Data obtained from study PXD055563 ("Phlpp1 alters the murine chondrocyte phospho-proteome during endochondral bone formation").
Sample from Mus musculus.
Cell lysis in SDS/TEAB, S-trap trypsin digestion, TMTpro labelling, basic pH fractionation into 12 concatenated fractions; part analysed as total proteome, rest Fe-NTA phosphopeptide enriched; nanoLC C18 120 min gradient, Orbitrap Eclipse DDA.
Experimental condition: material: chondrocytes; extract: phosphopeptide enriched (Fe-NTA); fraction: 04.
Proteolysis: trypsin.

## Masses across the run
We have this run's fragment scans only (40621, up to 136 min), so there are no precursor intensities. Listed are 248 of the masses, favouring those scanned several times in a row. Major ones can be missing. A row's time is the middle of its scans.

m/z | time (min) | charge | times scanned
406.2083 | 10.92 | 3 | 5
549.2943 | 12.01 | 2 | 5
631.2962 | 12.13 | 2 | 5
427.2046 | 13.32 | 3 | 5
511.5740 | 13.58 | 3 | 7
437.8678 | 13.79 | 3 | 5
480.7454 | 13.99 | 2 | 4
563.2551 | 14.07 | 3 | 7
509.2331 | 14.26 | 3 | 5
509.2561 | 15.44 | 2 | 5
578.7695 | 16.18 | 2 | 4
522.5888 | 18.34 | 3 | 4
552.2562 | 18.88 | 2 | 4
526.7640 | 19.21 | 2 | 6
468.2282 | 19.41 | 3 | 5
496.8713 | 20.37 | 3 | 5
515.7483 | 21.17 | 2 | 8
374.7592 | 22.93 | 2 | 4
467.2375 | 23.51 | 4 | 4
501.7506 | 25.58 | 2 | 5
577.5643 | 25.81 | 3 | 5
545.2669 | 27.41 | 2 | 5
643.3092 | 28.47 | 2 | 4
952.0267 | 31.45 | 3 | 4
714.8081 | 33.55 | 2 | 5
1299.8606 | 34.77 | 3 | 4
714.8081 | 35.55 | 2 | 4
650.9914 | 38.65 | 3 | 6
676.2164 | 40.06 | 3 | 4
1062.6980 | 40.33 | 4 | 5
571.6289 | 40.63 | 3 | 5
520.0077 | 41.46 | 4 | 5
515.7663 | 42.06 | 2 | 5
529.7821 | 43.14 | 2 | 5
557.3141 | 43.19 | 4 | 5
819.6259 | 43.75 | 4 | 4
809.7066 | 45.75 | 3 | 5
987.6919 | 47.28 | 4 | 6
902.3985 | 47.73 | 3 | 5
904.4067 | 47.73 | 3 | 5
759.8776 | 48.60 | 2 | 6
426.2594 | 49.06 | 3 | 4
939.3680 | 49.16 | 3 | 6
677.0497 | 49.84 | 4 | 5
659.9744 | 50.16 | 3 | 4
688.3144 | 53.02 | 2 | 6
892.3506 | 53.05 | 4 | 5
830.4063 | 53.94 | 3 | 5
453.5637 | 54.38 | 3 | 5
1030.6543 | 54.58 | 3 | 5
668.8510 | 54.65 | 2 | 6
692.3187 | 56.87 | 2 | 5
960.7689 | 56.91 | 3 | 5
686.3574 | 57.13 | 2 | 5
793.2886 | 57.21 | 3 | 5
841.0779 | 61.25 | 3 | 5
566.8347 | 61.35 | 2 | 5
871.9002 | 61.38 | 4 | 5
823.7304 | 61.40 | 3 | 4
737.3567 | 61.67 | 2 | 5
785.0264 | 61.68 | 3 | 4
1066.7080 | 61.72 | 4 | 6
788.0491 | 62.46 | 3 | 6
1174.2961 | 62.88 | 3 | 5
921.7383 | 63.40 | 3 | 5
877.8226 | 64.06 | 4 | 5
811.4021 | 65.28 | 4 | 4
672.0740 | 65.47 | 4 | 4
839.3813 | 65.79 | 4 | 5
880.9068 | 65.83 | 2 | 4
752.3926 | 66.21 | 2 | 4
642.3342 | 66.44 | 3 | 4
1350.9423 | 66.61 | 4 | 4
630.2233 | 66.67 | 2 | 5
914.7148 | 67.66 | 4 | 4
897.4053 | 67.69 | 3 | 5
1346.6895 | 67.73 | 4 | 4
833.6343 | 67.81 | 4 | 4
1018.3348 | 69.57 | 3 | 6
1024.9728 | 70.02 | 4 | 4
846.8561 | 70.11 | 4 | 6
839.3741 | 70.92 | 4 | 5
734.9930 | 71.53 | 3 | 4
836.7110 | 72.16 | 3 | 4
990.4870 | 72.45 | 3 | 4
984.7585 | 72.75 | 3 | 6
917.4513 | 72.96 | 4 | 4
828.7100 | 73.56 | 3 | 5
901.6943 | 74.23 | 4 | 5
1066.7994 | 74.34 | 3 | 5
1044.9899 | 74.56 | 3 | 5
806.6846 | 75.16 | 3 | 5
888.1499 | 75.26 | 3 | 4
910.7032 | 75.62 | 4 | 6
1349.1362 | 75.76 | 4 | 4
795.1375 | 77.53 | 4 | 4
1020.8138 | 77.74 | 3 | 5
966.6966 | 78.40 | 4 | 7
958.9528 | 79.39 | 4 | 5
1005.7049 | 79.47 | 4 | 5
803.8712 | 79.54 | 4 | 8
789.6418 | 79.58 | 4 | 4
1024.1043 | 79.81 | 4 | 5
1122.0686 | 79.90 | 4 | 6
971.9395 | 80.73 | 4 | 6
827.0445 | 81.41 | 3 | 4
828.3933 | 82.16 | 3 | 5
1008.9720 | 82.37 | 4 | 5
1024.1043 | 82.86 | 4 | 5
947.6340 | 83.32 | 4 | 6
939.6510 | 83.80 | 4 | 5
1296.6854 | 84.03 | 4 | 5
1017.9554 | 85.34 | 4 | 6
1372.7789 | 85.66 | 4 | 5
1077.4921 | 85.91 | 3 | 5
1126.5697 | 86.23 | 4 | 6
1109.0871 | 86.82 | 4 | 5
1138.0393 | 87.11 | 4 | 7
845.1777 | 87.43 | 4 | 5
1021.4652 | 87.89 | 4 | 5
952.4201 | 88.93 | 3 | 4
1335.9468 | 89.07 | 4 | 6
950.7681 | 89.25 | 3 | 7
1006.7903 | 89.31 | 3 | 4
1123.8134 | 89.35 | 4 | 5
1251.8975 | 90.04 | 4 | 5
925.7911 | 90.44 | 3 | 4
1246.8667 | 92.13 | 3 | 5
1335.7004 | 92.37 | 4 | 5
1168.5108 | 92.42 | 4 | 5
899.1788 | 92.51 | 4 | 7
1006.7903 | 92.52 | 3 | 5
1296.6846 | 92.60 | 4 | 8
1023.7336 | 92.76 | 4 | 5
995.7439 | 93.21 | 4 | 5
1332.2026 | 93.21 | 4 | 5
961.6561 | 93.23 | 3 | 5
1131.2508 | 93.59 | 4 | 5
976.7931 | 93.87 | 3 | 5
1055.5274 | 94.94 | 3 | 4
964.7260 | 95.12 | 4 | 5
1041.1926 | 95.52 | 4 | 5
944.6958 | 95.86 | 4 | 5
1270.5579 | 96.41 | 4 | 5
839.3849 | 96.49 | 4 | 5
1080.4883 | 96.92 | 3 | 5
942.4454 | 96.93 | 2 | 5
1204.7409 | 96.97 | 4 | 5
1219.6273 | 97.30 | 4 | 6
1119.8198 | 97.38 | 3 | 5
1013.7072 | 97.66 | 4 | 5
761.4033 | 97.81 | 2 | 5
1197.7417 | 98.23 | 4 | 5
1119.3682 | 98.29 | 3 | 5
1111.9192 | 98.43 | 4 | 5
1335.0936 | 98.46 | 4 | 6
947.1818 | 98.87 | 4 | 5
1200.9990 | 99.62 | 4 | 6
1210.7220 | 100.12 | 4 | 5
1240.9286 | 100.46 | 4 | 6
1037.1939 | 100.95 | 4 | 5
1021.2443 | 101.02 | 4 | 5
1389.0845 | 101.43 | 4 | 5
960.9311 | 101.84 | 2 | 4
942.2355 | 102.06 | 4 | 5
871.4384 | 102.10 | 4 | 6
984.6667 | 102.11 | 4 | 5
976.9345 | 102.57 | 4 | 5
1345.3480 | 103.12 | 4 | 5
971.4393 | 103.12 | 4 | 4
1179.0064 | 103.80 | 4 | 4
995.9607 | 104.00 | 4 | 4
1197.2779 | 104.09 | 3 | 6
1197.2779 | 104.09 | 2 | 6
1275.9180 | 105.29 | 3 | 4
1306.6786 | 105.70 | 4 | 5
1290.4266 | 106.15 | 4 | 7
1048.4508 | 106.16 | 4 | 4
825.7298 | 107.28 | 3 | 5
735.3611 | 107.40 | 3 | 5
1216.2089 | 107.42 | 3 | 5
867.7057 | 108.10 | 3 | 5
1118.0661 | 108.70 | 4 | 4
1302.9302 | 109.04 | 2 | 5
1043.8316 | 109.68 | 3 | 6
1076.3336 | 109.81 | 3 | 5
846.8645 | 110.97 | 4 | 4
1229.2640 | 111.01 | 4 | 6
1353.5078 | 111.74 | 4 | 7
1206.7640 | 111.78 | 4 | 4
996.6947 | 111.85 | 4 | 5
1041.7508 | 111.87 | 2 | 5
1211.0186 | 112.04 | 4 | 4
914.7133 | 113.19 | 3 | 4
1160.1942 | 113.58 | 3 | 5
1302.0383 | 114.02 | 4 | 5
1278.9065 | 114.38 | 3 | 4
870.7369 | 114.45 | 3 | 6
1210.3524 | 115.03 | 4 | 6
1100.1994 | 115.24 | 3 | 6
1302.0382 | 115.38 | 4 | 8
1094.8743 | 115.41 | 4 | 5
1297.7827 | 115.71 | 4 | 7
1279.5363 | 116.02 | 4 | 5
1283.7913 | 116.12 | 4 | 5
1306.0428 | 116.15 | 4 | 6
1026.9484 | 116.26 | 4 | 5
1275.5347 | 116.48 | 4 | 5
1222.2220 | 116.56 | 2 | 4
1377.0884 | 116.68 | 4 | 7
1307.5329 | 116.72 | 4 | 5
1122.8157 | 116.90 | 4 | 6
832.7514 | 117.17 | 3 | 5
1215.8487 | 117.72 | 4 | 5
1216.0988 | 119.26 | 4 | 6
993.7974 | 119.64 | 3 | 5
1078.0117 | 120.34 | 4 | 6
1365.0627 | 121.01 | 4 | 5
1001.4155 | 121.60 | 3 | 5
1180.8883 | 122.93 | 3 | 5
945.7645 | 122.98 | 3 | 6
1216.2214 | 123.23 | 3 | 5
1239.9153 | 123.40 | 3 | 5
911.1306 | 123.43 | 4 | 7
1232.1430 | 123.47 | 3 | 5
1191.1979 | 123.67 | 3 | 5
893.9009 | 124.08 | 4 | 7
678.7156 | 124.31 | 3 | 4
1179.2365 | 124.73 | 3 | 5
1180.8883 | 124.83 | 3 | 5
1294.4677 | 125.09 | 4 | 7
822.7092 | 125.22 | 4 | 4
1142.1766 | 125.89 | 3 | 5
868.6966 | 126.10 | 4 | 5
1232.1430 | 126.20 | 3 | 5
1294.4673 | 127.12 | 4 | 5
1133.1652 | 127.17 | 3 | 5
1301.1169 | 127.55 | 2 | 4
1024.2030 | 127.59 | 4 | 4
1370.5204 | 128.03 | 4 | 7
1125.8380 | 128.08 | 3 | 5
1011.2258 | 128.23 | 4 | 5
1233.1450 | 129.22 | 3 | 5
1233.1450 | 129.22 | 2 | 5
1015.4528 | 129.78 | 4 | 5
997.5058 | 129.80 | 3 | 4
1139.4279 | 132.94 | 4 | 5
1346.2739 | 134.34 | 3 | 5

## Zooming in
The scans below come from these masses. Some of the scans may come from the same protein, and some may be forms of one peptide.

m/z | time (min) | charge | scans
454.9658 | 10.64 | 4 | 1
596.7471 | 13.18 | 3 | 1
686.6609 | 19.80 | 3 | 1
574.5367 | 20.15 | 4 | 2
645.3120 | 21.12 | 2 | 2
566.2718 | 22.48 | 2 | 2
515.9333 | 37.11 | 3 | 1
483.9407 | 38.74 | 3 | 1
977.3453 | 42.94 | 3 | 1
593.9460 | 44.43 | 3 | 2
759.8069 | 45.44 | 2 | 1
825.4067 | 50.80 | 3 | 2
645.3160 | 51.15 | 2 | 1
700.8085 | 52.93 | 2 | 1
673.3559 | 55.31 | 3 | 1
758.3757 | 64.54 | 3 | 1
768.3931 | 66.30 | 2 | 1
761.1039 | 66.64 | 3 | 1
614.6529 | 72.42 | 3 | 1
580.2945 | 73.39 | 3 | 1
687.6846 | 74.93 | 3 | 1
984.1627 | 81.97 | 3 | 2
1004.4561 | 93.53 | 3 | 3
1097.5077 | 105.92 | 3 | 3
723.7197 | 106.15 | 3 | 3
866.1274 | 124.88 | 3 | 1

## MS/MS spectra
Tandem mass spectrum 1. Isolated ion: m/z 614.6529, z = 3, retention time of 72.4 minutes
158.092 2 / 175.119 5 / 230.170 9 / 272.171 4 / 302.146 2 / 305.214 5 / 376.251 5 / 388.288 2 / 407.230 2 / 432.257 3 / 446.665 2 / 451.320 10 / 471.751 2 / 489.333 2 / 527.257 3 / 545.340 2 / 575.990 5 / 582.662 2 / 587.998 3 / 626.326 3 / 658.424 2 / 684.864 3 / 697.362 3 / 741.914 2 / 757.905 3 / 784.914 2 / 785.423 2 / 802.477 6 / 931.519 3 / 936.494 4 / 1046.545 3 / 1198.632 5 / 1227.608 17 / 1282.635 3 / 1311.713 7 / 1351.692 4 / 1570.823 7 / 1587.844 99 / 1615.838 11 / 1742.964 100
Ions assigned:
158.092	y1-NH3
175.119	y1
302.146	y3-NH3
305.214	intact tag
376.251	b1
407.230	b5-H3PO4++
432.257	y4
471.751	b6-H3PO4++
545.340	y5
658.424	y6
684.864	y13-H3PO4++
741.914	b12-H3PO4++
785.423	b13-H3PO4++
802.477	y8
931.519	y9
1046.545	y10
Proposed peptide: (+304.21)-APS(+79.97)RDEGSLLLGSR [good, 90%]

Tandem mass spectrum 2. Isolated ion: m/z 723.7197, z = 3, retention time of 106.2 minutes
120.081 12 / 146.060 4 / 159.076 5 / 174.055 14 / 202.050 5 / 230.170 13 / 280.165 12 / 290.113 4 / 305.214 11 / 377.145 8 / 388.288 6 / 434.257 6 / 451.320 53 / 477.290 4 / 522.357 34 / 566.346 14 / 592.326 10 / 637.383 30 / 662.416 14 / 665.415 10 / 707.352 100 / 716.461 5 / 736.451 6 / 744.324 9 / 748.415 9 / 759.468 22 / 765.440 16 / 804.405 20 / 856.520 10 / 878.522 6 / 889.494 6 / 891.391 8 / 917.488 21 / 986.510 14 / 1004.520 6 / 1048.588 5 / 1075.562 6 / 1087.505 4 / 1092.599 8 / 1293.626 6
Ions assigned:
120.081	Imm-F
305.214	intact tag
451.320	y1
566.346	y2
665.415	y3
736.451	y4
744.324	b4
891.391	b5
1087.505	b7-H2O
Proposed peptide: (+304.21)-ST(+79.97)GNFLTLSQAVDK(+304.21) [tentative, 55%]; or (+304.21)-S(+79.97)TGNFLTLSQAVDK(+304.21) [speculative, 35%]

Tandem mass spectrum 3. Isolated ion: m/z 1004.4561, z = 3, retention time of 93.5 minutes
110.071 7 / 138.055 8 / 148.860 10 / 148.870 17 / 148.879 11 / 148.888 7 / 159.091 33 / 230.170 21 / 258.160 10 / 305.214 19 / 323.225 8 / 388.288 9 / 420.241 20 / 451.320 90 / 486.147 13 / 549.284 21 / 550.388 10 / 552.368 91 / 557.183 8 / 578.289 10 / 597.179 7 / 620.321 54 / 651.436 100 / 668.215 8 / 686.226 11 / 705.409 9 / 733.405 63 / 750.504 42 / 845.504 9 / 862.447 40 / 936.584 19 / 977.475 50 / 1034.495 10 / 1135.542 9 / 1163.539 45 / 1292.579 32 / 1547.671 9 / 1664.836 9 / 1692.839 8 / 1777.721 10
Ions assigned:
159.091	Imm-W
305.214	intact tag
420.241	b1
451.320	y1
549.284	b2
552.368	y2
620.321	b3
651.436	y3
705.409	a4
733.405	b4
750.504	y4
862.447	b5
936.584	y5
977.475	b6
1034.495	b7
1135.542	a8
1163.539	b8
1292.579	b9
1547.671	b12-H3PO4
1777.721	b14-H3PO4
Proposed peptide: (+304.21)-DEAIEDGEEGS(+79.97)EDDAEWVVTK(+304.21) [firm, 99%]

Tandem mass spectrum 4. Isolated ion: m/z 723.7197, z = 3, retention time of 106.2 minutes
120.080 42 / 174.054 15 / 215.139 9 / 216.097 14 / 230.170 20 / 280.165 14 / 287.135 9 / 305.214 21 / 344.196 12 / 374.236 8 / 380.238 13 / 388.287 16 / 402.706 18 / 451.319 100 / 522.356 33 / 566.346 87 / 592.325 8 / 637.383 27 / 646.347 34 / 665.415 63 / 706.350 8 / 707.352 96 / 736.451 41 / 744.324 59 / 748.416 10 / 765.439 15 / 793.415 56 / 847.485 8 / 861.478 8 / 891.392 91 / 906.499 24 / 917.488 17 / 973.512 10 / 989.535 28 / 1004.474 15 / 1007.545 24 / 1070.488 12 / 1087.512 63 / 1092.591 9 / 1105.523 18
Ions assigned:
120.080	Imm-F
215.139	LT internal
216.097	SQ internal
287.135	SQA internal
305.214	intact tag
451.319	y1
566.346	y2
646.347	b4-H3PO4
665.415	y3
736.451	y4
744.324	b4
793.415	b5-H3PO4
847.485	y5-NH3
891.392	b5
906.499	b6-H3PO4
1004.474	b6
1007.545	b7-H3PO4
1087.512	b7-H2O
1105.523	b7
Proposed peptide: (+304.21)-S(+79.97)TGNFLTLSQAVDK(+304.21) [fair, 70%]; or (+304.21)-ST(+79.97)GNFLTLSQAVDK(+304.21) [speculative, 25%]

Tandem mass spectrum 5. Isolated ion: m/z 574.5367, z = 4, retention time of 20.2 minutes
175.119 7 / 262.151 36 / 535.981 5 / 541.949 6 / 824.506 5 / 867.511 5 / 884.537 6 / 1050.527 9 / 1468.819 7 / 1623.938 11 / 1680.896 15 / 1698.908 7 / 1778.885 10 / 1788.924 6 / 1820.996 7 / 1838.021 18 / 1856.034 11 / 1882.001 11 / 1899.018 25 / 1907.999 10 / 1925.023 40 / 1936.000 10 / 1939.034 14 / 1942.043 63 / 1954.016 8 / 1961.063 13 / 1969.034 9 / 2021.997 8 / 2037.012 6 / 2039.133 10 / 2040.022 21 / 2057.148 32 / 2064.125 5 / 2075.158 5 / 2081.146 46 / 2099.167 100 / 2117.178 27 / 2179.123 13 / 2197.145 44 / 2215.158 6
Ions assigned: none
Proposed peptide: unidentified

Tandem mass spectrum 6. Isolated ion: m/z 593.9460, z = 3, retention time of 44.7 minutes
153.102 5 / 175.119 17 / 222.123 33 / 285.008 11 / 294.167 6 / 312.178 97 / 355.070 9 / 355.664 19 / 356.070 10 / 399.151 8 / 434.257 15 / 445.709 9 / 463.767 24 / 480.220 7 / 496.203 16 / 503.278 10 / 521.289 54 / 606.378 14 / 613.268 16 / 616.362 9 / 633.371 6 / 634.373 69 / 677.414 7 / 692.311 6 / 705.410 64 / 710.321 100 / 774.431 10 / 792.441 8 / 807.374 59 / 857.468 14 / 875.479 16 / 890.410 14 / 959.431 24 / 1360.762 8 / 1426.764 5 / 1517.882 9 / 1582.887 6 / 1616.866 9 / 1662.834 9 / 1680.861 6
Ions assigned:
175.119	y1
294.167	y2-H2O
312.178	y2
355.664	y6++
399.151	PGED internal
434.257	b1
445.709	y8-H3PO4++
496.203	PPGED internal
503.278	b2-H2O
521.289	b2
606.378	a3
613.268	y5
616.362	b3-H2O
634.373	b3
677.414	a4
692.311	y6-H2O
705.410	b4
710.321	y6
774.431	b5-H2O
792.441	b5
807.374	y7
875.479	b6-H3PO4
890.410	y8-H3PO4
Proposed peptide: (+304.21)-ESLAST(+79.97)PPGEDHR [firm, 99%]

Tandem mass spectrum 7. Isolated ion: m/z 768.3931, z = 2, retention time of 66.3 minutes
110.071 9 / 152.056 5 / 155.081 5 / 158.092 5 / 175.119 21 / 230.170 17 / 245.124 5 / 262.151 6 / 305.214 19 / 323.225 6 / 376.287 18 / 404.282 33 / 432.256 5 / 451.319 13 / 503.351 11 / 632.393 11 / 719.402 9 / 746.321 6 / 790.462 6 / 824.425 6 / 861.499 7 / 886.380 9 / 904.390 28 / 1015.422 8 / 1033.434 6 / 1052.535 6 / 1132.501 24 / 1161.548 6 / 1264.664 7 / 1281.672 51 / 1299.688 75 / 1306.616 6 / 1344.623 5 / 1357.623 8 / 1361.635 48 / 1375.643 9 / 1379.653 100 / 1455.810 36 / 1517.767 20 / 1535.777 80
Ions assigned:
158.092	y1-NH3
175.119	y1
245.124	y2-NH3
262.151	y2
305.214	intact tag
376.287	a1
404.282	b1
432.256	y4
503.351	b2
632.393	b3
719.402	parent-H3PO4++
746.321	y6
790.462	b5
861.499	b6
886.380	y8-H2O
904.390	y8
1015.422	y9-H2O
1033.434	y9
1132.501	y10
1161.548	b8
1535.777	parent
Proposed peptide: (+304.21)-VVEGTAY(+79.97)GLSR [firm, 99%]

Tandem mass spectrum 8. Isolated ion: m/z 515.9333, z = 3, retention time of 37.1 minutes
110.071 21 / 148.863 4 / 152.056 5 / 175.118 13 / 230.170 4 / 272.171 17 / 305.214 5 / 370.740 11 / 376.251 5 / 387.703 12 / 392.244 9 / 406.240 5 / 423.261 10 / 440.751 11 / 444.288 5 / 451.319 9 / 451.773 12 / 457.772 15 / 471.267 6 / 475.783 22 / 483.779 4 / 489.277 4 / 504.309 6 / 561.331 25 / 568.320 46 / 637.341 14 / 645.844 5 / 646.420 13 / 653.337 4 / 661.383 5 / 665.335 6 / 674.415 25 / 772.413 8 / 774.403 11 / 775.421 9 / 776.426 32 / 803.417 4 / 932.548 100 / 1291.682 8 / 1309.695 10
Ions assigned:
110.071	Imm-H
175.118	y1
305.214	intact tag
376.251	b1
387.703	y8-H3PO4++
406.240	b5++
440.751	b6-H3PO4++
471.267	y5
489.277	b7-H3PO4++
504.309	b2
561.331	b3
568.320	y6
637.341	y7-H3PO4
646.420	a4
674.415	b4
774.403	y8-H3PO4
Proposed peptide: (+304.21)-AQGLHS(+79.97)PGPAAR [firm, 99%]

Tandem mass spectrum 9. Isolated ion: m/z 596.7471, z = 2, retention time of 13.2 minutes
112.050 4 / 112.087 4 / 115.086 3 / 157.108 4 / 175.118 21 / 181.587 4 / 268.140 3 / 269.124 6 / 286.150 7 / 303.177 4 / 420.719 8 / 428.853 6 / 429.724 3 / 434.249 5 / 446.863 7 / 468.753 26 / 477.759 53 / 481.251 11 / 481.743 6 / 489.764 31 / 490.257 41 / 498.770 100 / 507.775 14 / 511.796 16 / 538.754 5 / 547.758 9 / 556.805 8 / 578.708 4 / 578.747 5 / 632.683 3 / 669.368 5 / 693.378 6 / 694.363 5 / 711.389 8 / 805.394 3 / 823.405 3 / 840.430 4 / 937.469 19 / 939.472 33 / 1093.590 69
Ions assigned: none
Proposed peptide: unidentified

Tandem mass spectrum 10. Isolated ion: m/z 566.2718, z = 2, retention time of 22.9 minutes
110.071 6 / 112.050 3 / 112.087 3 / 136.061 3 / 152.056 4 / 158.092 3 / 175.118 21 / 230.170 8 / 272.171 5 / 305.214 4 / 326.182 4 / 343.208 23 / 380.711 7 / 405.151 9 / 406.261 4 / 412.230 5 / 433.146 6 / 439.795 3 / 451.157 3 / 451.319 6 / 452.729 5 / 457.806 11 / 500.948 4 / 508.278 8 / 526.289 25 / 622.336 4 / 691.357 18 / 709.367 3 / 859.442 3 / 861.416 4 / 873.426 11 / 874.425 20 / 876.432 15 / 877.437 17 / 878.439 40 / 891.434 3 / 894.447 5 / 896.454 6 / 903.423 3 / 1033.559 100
Ions assigned:
112.087	Imm-R-NH3
158.092	y1-NH3
175.118	y1
305.214	intact tag
326.182	y3-NH3
343.208	y3
406.261	b1
412.230	y4-H3PO4
622.336	b3
691.357	b4-H3PO4
859.442	b6-H3PO4
Proposed peptide: (+304.21)-TSES(+79.97)PAR [firm, 99%]

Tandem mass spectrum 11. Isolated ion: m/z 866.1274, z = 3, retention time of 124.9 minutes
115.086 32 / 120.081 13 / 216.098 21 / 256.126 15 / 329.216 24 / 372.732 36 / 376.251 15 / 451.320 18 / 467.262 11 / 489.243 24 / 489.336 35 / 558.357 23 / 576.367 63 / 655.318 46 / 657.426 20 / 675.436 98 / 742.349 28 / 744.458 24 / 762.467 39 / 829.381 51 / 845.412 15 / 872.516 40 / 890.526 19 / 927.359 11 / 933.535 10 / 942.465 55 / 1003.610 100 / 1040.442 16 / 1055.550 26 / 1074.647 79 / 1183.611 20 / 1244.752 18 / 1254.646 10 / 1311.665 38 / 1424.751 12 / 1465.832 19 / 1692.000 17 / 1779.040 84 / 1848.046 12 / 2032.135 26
Ions assigned: none
Proposed peptide: no confident match

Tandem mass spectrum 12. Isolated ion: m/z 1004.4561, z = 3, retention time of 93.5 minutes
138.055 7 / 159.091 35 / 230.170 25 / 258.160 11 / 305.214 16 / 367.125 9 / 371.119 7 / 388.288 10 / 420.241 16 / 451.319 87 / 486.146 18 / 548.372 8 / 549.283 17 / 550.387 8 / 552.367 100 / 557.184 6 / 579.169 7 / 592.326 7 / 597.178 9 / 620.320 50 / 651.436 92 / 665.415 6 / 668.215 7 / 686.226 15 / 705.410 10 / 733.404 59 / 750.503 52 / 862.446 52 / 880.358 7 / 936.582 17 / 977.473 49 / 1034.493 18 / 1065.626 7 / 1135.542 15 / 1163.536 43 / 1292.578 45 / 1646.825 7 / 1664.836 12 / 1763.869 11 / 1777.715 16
Same precursor as scan 3 and at about the same time. The peaks in common include that scan's b7, b8, b9, y1, y2, y3, y4 and y5.
Ions assigned:
159.091	Imm-W
305.214	intact tag
420.241	b1
451.319	y1
549.283	b2
552.367	y2
592.326	a3
620.320	b3
651.436	y3
705.410	a4
733.404	b4
750.503	y4
862.446	b5
936.582	y5
977.473	b6
1034.493	b7
1065.626	y6
1135.542	a8
1163.536	b8
1292.578	b9
1777.715	b14-H3PO4
Proposed peptide: (+304.21)-DEAIEDGEEGS(+79.97)EDDAEWVVTK(+304.21) [firm, 99%]

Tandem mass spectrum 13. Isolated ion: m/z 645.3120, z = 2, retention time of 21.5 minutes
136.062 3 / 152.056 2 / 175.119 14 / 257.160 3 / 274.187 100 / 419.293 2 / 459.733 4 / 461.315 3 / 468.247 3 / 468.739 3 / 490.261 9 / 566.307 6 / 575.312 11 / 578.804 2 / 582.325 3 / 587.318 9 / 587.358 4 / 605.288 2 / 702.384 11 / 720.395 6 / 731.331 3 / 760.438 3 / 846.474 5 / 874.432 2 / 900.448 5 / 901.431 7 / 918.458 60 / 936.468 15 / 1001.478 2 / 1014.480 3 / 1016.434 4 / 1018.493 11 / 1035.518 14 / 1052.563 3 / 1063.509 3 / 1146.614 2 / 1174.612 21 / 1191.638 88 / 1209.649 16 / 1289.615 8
Ions assigned:
175.119	y1
257.160	y2-NH3
274.187	y2
459.733	b6-H3PO4++
461.315	b1
490.261	y4
587.358	b3-H3PO4
605.288	y5
702.384	b4-H3PO4
731.331	y7-H3PO4
918.458	b6-H3PO4
1016.434	b6
1289.615	parent
Proposed peptide: (+304.21)-RGS(+79.97)DTDVR [firm, 99%]

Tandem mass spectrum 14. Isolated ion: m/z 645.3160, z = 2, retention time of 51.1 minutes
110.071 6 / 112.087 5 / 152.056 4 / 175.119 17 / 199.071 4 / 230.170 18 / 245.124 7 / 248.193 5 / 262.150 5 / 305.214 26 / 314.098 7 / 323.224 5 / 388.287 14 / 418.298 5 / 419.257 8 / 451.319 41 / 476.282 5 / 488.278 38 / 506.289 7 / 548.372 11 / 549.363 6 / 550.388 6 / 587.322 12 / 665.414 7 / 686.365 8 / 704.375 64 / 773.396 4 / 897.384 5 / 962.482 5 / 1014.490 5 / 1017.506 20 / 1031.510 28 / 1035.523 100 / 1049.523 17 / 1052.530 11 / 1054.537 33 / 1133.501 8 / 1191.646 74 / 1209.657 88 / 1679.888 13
Ions assigned:
112.087	Imm-R-NH3
175.119	y1
245.124	y2-NH3
262.150	y2
305.214	intact tag
419.257	b1
476.282	y4
488.278	b2-H3PO4
686.365	y6-H2O
704.375	y6
773.396	y7-H3PO4
897.384	b5-H2O
Proposed peptide: (+304.21)-NS(+79.97)PMTISR [firm, 99%]

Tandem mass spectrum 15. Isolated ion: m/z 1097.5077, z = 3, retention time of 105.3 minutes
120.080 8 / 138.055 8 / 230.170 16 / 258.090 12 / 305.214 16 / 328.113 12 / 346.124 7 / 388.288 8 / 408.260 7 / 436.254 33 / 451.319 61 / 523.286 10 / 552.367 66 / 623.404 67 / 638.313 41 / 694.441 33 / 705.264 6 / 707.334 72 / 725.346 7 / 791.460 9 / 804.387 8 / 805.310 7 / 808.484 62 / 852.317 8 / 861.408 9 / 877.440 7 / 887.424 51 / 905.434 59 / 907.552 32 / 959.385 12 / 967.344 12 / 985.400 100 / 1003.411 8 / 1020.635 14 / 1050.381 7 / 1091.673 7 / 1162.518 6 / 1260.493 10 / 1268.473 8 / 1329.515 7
Ions assigned:
120.080	Imm-F
258.090	PC(+57.02) internal
305.214	intact tag
328.113	EDT-H2O internal
346.124	EDT internal
408.260	a1
436.254	b1
451.319	y1
523.286	b2
552.367	y2
623.404	y3
638.313	b3
694.441	y4
707.334	b4-H3PO4
791.460	y5-NH3
804.387	b5-H3PO4
805.310	b4
808.484	y5
905.434	b6-H3PO4
907.552	y6
985.400	b6-H2O
1003.411	b6
1020.635	y7
1091.673	y8
1162.518	b8-H3PO4
1260.493	b8
1329.515	b9-H2O
Proposed peptide: (+304.21)-MSDS(+79.97)PTPC(+57.02)SGSSFEDTEALVNAATK(+304.21) [good, 95%]

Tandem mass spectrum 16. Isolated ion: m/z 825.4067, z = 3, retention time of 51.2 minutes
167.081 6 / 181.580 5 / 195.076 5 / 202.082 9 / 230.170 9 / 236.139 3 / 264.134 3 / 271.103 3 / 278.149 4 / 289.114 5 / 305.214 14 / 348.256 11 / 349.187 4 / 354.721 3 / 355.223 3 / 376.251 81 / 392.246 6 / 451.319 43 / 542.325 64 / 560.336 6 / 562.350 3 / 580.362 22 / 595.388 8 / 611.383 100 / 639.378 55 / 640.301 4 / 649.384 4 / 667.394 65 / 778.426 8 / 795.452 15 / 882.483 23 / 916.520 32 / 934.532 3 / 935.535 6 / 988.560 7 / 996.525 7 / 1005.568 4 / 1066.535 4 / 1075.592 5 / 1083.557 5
Ions assigned:
202.082	SN internal
271.103	SNS-H2O internal
289.114	SNS internal
305.214	intact tag
348.256	a1
376.251	b1
451.319	y1
542.325	b3-H3PO4
562.350	y2-H2O
580.362	y2
639.378	b4-H3PO4
640.301	b3
649.384	y3-H2O
667.394	y3
778.426	y4-NH3
795.452	y4
882.483	y5
934.532	b7-H3PO4
996.525	y6
1005.568	b8-H3PO4
1066.535	y7-NH3
1083.557	y7
Proposed peptide: (+304.21)-APS(+79.97)PPPTASNSSNSQSEK(+304.21) [good, 90%]

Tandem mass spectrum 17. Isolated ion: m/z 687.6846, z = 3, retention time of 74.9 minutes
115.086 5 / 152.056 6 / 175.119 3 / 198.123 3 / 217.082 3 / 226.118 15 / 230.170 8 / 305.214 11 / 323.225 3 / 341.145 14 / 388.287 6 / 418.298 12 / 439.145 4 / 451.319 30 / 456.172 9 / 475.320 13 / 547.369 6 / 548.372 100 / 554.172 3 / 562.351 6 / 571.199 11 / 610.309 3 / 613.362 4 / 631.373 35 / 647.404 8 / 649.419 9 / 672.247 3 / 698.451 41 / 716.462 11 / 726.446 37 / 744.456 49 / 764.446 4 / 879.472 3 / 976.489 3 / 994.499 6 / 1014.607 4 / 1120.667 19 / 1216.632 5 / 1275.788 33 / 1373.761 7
Ions assigned:
198.123	PQ-CO internal
217.082	DT internal
226.118	PQ internal
305.214	intact tag
341.145	PQD internal
418.298	b1
451.319	y1
456.172	PQDD internal
475.320	b2
548.372	y2
562.351	b3
571.199	PQDDD internal
610.309	y8++
631.373	b4-H3PO4
649.419	y3
672.247	PQDDDT internal
744.456	b5-H3PO4
764.446	y4
879.472	y5
976.489	y6-H2O
994.499	y6
Proposed peptide: (+304.21)-LGSS(+79.97)LPQDDDTPK(+304.21) [firm, 98%]

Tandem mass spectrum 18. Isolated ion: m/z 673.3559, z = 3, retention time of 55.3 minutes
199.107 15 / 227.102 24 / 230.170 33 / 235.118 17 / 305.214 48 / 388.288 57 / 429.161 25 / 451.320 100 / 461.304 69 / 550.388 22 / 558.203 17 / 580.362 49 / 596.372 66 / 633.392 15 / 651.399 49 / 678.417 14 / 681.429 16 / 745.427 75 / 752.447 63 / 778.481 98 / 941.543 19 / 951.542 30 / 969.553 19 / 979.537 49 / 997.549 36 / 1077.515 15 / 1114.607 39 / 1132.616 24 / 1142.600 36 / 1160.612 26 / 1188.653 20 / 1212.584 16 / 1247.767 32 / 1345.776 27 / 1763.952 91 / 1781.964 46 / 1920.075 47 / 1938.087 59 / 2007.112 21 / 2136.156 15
Ions assigned:
305.214	intact tag
451.320	y1
550.388	y2
681.429	y3
745.427	b4-H3PO4
778.481	y4
941.543	y5
979.537	b6-H3PO4
1077.515	b6
1142.600	b7-H3PO4
Proposed peptide: (+304.21)-RSQS(+79.97)PHYPMVK(+304.21) [good, 85%]; or (+304.21)-RS(+79.97)QSPHYPMVK(+304.21) [speculative, 15%]

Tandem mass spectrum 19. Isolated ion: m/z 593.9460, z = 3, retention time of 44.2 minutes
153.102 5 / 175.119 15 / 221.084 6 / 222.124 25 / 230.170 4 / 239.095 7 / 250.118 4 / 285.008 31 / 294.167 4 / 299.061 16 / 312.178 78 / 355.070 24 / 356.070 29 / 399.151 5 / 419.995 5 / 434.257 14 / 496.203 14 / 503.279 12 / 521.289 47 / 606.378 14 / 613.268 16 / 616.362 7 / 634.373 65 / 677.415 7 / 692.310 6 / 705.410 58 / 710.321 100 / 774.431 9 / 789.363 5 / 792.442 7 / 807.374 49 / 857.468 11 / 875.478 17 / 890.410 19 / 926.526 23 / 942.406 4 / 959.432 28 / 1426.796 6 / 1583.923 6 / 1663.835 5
Same precursor as scan 6. The peaks in common include that scan's b3, b4, b5, y1, y2, y5, y6 and y7.
Ions assigned:
175.119	y1
294.167	y2-H2O
312.178	y2
399.151	PGED internal
434.257	b1
496.203	PPGED internal
503.279	b2-H2O
521.289	b2
606.378	a3
613.268	y5
616.362	b3-H2O
634.373	b3
677.415	a4
692.310	y6-H2O
705.410	b4
710.321	y6
774.431	b5-H2O
789.363	y7-H2O
792.442	b5
807.374	y7
875.478	b6-H3PO4
890.410	y8-H3PO4
Proposed peptide: (+304.21)-ESLAST(+79.97)PPGEDHR [firm, 99%]

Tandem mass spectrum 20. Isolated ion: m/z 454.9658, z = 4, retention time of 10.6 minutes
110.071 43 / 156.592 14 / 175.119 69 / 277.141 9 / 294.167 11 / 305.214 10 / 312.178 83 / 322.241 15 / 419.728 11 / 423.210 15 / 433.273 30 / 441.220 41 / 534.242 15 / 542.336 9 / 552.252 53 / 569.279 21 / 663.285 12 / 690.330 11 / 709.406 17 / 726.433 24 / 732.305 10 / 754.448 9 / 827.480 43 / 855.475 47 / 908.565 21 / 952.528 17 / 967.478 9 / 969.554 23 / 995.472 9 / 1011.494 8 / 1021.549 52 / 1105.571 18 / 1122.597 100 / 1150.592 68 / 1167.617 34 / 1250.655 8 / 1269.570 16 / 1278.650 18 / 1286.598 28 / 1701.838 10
Ions assigned:
110.071	Imm-H
156.592	y2++
175.119	y1
294.167	y2-H2O
305.214	intact tag
312.178	y2
419.728	b4-NH3++
423.210	y3-H2O
433.273	b1
441.220	y3
542.336	a2
552.252	y4-NH3
569.279	y4
709.406	b3-NH3
726.433	b3
827.480	a4
855.475	b4
952.528	b5
1021.549	b6-H3PO4
1150.592	b7-H3PO4
1278.650	b8-H3PO4
1286.598	y10-H3PO4
Proposed peptide: (+304.21)-QHREPS(+79.97)EQEHR [firm, 99%]

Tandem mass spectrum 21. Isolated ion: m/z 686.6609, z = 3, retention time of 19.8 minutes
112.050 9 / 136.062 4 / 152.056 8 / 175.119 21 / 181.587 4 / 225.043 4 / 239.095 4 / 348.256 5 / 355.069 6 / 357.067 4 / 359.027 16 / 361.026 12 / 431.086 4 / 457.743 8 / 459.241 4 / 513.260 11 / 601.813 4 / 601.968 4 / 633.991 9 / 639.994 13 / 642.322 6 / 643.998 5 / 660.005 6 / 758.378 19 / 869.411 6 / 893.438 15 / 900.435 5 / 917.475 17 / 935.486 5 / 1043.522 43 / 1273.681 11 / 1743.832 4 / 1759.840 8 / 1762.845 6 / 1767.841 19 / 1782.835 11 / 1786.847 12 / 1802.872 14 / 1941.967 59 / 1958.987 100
Ions assigned:
175.119	y1
457.743	y8++
459.241	b6-H3PO4++
513.260	y9-H2O++
601.813	b8-H3PO4++
758.378	y7
893.438	b14-H3PO4++
917.475	b6-H3PO4
1043.522	y9
Proposed peptide: (+304.21)-QGRS(+79.97)SDERPVSGQDR [tentative, 55%]; or (+304.21)-QGRSS(+79.97)DERPVSGQDR [speculative, 35%]

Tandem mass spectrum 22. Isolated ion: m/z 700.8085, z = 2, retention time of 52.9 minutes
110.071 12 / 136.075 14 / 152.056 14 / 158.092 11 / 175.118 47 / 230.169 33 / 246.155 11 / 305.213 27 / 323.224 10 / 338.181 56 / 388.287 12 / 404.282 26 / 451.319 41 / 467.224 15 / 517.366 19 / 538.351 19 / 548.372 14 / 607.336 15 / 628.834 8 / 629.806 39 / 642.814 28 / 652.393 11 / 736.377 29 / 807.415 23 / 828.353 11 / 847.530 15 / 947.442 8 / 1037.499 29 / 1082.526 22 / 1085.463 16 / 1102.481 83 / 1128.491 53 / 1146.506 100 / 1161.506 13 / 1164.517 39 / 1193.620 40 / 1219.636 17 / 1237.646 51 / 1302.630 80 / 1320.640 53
Ions assigned:
136.075	Imm-Y
158.092	y1-NH3
175.118	y1
305.213	intact tag
338.181	y2
467.224	y3
828.353	y6
Proposed peptide: (+304.21)-TS(+79.97)MTEEYR [tentative, 60%]; or (+304.21)-T(+79.97)SMTEEYR [speculative, 30%]

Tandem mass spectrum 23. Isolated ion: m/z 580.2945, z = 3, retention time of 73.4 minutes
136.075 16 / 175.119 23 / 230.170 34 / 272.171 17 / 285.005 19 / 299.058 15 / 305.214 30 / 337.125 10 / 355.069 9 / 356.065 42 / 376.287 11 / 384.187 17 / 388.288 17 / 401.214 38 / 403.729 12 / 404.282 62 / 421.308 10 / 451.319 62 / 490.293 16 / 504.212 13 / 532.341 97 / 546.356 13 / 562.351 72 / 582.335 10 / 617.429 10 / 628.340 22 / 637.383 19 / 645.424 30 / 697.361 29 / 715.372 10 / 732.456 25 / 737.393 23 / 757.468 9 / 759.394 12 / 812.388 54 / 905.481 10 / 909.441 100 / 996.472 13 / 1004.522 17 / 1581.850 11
Ions assigned:
175.119	y1
305.214	intact tag
376.287	a1
384.187	y3-NH3
401.214	y3
404.282	b1
504.212	y9++
532.341	b2
617.429	a3
628.340	y6
645.424	b3
697.361	y7-H3PO4
732.456	b4
812.388	y8-H3PO4
909.441	y9-H3PO4
996.472	y10-H3PO4
Proposed peptide: (+304.21)-VQISPDS(+79.97)GGLPER [firm, 99%]

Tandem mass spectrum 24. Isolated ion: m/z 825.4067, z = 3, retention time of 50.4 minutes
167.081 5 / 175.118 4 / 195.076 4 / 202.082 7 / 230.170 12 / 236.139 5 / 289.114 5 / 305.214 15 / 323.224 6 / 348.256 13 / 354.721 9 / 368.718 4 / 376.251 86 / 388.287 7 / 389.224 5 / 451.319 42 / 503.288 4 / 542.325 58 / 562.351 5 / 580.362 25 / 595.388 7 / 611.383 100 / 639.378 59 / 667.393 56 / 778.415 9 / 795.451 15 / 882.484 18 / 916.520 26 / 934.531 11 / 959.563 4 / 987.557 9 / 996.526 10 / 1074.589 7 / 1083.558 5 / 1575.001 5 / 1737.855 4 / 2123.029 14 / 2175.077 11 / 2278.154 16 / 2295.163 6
The same precursor as scan 16. Recurring here: scan 16's b1, y1, y2, y3, y4, y5, y6 and y7.
Ions assigned:
202.082	SN internal
289.114	SNS internal
305.214	intact tag
348.256	a1
376.251	b1
389.224	y4-H2O++
451.319	y1
542.325	b3-H3PO4
562.351	y2-H2O
580.362	y2
639.378	b4-H3PO4
667.393	y3
795.451	y4
882.484	y5
934.531	b7-H3PO4
996.526	y6
1083.558	y7
1737.855	y14
Proposed peptide: (+304.21)-APS(+79.97)PPPTASNSSNSQSEK(+304.21) [firm, 99%]

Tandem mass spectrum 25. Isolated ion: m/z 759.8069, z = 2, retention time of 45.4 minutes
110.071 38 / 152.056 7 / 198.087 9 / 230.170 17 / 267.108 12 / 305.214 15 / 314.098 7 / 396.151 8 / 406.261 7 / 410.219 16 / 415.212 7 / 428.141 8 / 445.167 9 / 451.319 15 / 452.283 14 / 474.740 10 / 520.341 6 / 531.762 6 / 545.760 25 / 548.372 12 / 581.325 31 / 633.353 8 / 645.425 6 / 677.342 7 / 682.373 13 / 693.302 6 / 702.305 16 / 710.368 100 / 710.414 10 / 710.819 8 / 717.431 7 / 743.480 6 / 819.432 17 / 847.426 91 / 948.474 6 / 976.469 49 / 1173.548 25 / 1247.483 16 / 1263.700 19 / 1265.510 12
Ions assigned:
110.071	Imm-H
267.108	EH internal
305.214	intact tag
396.151	EEH internal
415.212	b4-H2O++
445.167	y4-H3PO4
452.283	b1
545.760	b6++
581.325	b2
682.373	a3
710.368	b3
710.819	parent-H3PO4++
819.432	a4
847.426	b4
948.474	a5
976.469	b5
1173.548	b7-H3PO4
Proposed peptide: (+304.21)-FEEHENT(+79.97)ND [firm, 99%]

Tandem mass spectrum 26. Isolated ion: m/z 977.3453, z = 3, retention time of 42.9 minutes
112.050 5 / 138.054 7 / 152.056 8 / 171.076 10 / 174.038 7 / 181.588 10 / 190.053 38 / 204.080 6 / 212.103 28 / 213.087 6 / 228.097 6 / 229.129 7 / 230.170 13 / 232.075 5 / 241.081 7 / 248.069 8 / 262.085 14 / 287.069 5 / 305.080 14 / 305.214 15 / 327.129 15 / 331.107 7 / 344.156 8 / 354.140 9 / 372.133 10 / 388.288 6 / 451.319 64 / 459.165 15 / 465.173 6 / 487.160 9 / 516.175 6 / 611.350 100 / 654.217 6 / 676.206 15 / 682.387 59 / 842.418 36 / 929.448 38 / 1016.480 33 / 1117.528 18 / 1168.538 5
Ions assigned:
190.053	b1
204.080	C(+57.02)A-CO internal
212.103	PN internal
213.087	DP internal
232.075	C(+57.02)A internal
241.081	b2-CH4SO
248.069	C(+57.02)S internal
262.085	C(+57.02)T internal
287.069	b2-H2O
305.080	b2
305.214	intact tag
327.129	DPN internal
372.133	PNC(+57.02) internal
451.319	y1
459.165	PNC(+57.02)S internal
487.160	DPNC(+57.02) internal
516.175	b4
611.350	y2
676.206	b5
682.387	y3
842.418	y4
929.448	y5
1016.480	y6
1117.528	y7
Proposed peptide: (+42.01)-M(+15.99)DPNC(+57.02)SC(+57.02)S(+79.97)TGGSC(+57.02)TC(+57.02)TSSC(+57.02)AC(+57.02)K(+304.21) [speculative, 25%]; or (+42.01)-M(+15.99)DPNC(+57.02)S(+79.97)C(+57.02)STGGSC(+57.02)TC(+57.02)TSSC(+57.02)AC(+57.02)K(+304.21) [speculative, 25%]; or (+42.01)-M(+15.99)DPNC(+57.02)SC(+57.02)STGGS(+79.97)C(+57.02)TC(+57.02)TSSC(+57.02)AC(+57.02)K(+304.21) [speculative, 25%]; or (+42.01)-M(+15.99)DPNC(+57.02)SC(+57.02)ST(+79.97)GGSC(+57.02)TC(+57.02)TSSC(+57.02)AC(+57.02)K(+304.21) [speculative, 10%]

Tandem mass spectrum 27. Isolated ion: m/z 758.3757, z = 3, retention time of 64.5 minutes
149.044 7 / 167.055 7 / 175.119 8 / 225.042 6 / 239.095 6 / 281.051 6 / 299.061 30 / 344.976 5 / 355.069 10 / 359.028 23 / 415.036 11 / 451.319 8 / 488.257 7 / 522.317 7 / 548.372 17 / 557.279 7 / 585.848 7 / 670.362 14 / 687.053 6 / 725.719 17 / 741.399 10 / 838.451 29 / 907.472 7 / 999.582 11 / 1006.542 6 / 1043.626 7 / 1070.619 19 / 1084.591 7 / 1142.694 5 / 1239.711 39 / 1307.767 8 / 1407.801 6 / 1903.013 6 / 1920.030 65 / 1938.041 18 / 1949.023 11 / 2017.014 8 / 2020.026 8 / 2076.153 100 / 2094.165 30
Ions assigned:
175.119	y1
488.257	y5
557.279	y6-H3PO4
585.848	b10++
670.362	y7-H3PO4
725.719	parent-H3PO4+++
741.399	y8-H3PO4
838.451	y9-H3PO4
1239.711	b11-H3PO4
1407.801	b13-H3PO4
Proposed peptide: (+304.21)-RPAGGSLGAVS(+79.97)PALS(+79.97)GGQAR [good, 90%]

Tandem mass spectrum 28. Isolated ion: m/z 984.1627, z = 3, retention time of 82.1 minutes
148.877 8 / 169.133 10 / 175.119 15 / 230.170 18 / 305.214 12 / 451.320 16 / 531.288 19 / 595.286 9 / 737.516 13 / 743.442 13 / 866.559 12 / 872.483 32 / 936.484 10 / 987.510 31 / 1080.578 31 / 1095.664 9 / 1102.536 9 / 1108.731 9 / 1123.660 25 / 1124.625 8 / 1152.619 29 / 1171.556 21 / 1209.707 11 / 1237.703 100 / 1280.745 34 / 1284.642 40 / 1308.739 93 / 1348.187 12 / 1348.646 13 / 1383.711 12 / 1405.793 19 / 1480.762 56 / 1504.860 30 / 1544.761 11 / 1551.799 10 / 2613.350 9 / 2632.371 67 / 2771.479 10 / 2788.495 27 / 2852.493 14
Ions assigned:
175.119	y1
305.214	intact tag
531.288	y5-CH4SO
595.286	y5
737.516	b1
743.442	y7-CH4SO
866.559	b2
872.483	y8-CH4SO
936.484	y8
987.510	y9-CH4SO
1095.664	a5
1102.536	y10-CH4SO
1123.660	b5
1209.707	a6
1237.703	b6
1280.745	a7
1308.739	b7
1348.646	y12-H3PO4
1405.793	b8
1504.860	b9
1544.761	y14-H3PO4
Proposed peptide: (+304.21)-K(+304.21)EAGENAPVLS(+79.97)DDELVSM(+15.99)SVR [firm, 99%]

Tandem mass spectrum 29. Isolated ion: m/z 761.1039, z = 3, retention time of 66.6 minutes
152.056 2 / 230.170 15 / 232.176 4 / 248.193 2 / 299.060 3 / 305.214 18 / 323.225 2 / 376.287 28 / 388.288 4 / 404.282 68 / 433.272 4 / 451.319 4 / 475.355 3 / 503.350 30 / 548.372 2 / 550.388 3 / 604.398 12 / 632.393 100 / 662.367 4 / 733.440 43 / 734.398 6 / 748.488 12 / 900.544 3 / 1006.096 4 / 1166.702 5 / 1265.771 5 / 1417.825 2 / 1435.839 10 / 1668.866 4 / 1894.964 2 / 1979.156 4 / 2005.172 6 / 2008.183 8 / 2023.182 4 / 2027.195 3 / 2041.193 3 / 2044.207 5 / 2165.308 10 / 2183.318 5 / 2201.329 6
Ions assigned:
305.214	intact tag
433.272	b1
550.388	y2
734.398	b4
748.488	y4
1166.702	b5
1265.771	b6
1435.839	b8-H3PO4
Proposed peptide: (+304.21)-QSVDK(+304.21)VTS(+79.97)PTK(+304.21)V [fair, 80%]; or (+304.21)-QSVDK(+304.21)VT(+79.97)SPTK(+304.21)V [speculative, 10%]

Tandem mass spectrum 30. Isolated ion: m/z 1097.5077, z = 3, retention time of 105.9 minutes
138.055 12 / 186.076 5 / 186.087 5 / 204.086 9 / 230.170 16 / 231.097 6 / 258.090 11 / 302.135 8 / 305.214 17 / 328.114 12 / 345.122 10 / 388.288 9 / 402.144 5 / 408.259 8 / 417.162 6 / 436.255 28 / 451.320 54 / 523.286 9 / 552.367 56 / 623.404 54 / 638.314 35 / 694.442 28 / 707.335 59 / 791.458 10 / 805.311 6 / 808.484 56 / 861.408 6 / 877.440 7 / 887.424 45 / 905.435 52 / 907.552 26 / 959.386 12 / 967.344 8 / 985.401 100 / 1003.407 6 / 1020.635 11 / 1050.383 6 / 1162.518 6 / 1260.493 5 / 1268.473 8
Same precursor as scan 15. The peaks in common include that scan's b8, y1, y2, y3, y4, y5, y6 and y7.
Ions assigned:
186.087	NA internal
231.097	TE internal
258.090	PC(+57.02) internal
302.135	TEA internal
305.214	intact tag
345.122	PC(+57.02)S internal
402.144	PC(+57.02)SG internal
408.259	a1
417.162	DTEA internal
436.255	b1
451.320	y1
523.286	b2
552.367	y2
623.404	y3
638.314	b3
694.442	y4
707.335	b4-H3PO4
791.458	y5-NH3
805.311	b4
808.484	y5
905.435	b6-H3PO4
907.552	y6
985.401	b6-H2O
1003.407	b6
1020.635	y7
1162.518	b8-H3PO4
1260.493	b8
Proposed peptide: (+304.21)-MSDS(+79.97)PTPC(+57.02)SGSSFEDTEALVNAATK(+304.21) [firm, 99%]

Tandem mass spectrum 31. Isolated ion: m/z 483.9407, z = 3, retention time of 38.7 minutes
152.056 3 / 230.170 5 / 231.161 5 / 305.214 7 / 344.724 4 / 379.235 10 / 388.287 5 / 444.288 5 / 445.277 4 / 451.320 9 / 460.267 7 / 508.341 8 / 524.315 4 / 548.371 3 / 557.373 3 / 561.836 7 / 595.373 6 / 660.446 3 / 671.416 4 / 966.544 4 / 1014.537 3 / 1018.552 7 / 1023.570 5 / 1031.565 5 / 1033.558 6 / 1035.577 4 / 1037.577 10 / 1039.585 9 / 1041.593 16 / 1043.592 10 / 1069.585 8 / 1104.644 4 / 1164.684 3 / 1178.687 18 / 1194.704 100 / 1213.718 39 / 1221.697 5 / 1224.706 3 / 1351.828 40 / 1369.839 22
Ions assigned:
231.161	b1++
305.214	intact tag
344.724	b3++
379.235	b4-H3PO4++
451.320	y1
508.341	y2
557.373	b2-NH3
595.373	y3
660.446	a3
671.416	b3-NH3
Proposed peptide: (+304.21)-RINS(+79.97)SGK(+304.21) [good, 90%]

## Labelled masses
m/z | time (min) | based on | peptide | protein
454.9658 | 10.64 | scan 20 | (+304.21)-QHREPS(+79.97)EQEHR | Snip1
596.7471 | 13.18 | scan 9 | unlabelled | -
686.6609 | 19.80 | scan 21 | (+304.21)-QGRS(+79.97)SDERPVSGQDR (site uncertain) | Snip1
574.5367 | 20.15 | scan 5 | unlabelled | -
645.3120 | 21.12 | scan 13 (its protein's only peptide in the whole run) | (+304.21)-RGS(+79.97)DTDVR | Rock2 (rests on one peptide)
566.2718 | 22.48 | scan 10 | (+304.21)-TSES(+79.97)PAR | Dync1li2
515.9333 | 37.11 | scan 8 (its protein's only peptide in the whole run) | (+304.21)-AQGLHS(+79.97)PGPAAR | Pigp (rests on one peptide)
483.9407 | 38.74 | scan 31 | (+304.21)-RINS(+79.97)SGK(+304.21) | Mier1
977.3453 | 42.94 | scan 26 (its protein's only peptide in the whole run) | (+42.01)-M(+15.99)DPNC(+57.02)SC(+57.02)S(+79.97)TGGSC(+57.02)TC(+57.02)TSSC(+57.02)AC(+57.02)K(+304.21) (site uncertain) | Mt1 (rests on one peptide)
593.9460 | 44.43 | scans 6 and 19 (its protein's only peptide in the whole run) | (+304.21)-ESLAST(+79.97)PPGEDHR | Tiam2 (rests on one peptide)
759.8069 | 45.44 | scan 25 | (+304.21)-FEEHENT(+79.97)ND | Mier1
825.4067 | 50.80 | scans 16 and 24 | (+304.21)-APS(+79.97)PPPTASNSSNSQSEK(+304.21) | Mier1
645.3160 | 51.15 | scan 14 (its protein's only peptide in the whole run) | (+304.21)-NS(+79.97)PMTISR | Terf2 (rests on one peptide)
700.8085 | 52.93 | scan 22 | (+304.21)-TS(+79.97)MTEEYR (site uncertain) | Khsrp
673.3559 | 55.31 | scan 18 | (+304.21)-RSQS(+79.97)PHYPMVK(+304.21) (site uncertain) | Snip1
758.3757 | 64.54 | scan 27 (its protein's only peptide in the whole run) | (+304.21)-RPAGGSLGAVS(+79.97)PALS(+79.97)GGQAR | Rab12 (rests on one peptide)
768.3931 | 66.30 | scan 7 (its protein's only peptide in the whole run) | (+304.21)-VVEGTAY(+79.97)GLSR | Pdgfra (rests on one peptide)
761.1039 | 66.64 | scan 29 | (+304.21)-QSVDK(+304.21)VTS(+79.97)PTK(+304.21)V (site uncertain) | Cald1
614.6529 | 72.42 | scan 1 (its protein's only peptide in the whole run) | (+304.21)-APS(+79.97)RDEGSLLLGSR | Lrrc41 (rests on one peptide)
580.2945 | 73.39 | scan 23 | (+304.21)-VQISPDS(+79.97)GGLPER | Khsrp
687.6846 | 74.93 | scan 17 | (+304.21)-LGSS(+79.97)LPQDDDTPK(+304.21) | Tacc2
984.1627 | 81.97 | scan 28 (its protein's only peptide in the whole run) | (+304.21)-K(+304.21)EAGENAPVLS(+79.97)DDELVSM(+15.99)SVR | Mafk (rests on one peptide)
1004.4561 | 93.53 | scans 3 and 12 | (+304.21)-DEAIEDGEEGS(+79.97)EDDAEWVVTK(+304.21) | Ehd2
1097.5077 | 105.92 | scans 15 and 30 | (+304.21)-MSDS(+79.97)PTPC(+57.02)SGSSFEDTEALVNAATK(+304.21) | Tacc2
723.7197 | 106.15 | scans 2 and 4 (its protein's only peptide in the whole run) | (+304.21)-S(+79.97)TGNFLTLSQAVDK(+304.21) (site uncertain) | Lars1 (rests on one peptide)
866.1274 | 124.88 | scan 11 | unlabelled | -

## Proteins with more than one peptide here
- Scans 15, 17 and 30: 2 peptides of Transforming acidic coiled-coil-containing protein 2 (Tacc2, Q9JJG0). These scans cover residues 733-745 and 768-792 of its 1149 residues.
- Scans 16, 24, 25 and 31: 3 peptides of Mesoderm induction early response protein 1 (Mier1, Q5UAK0). These scans cover residues 374-391, 479-485 and 503-511 of its 511 residues.
- Scans 18, 20 and 21: 3 peptides of Smad nuclear-interacting protein 1 (Snip1, Q8BIZ6). These scans cover residues 88-98, 115-125 and 141-155 of its 383 residues.
- Scans 22 and 23: 2 peptides of Far upstream element-binding protein 2 (Khsrp, Q3U0V1). These scans cover residues 144-151 and 179-191 of its 748 residues.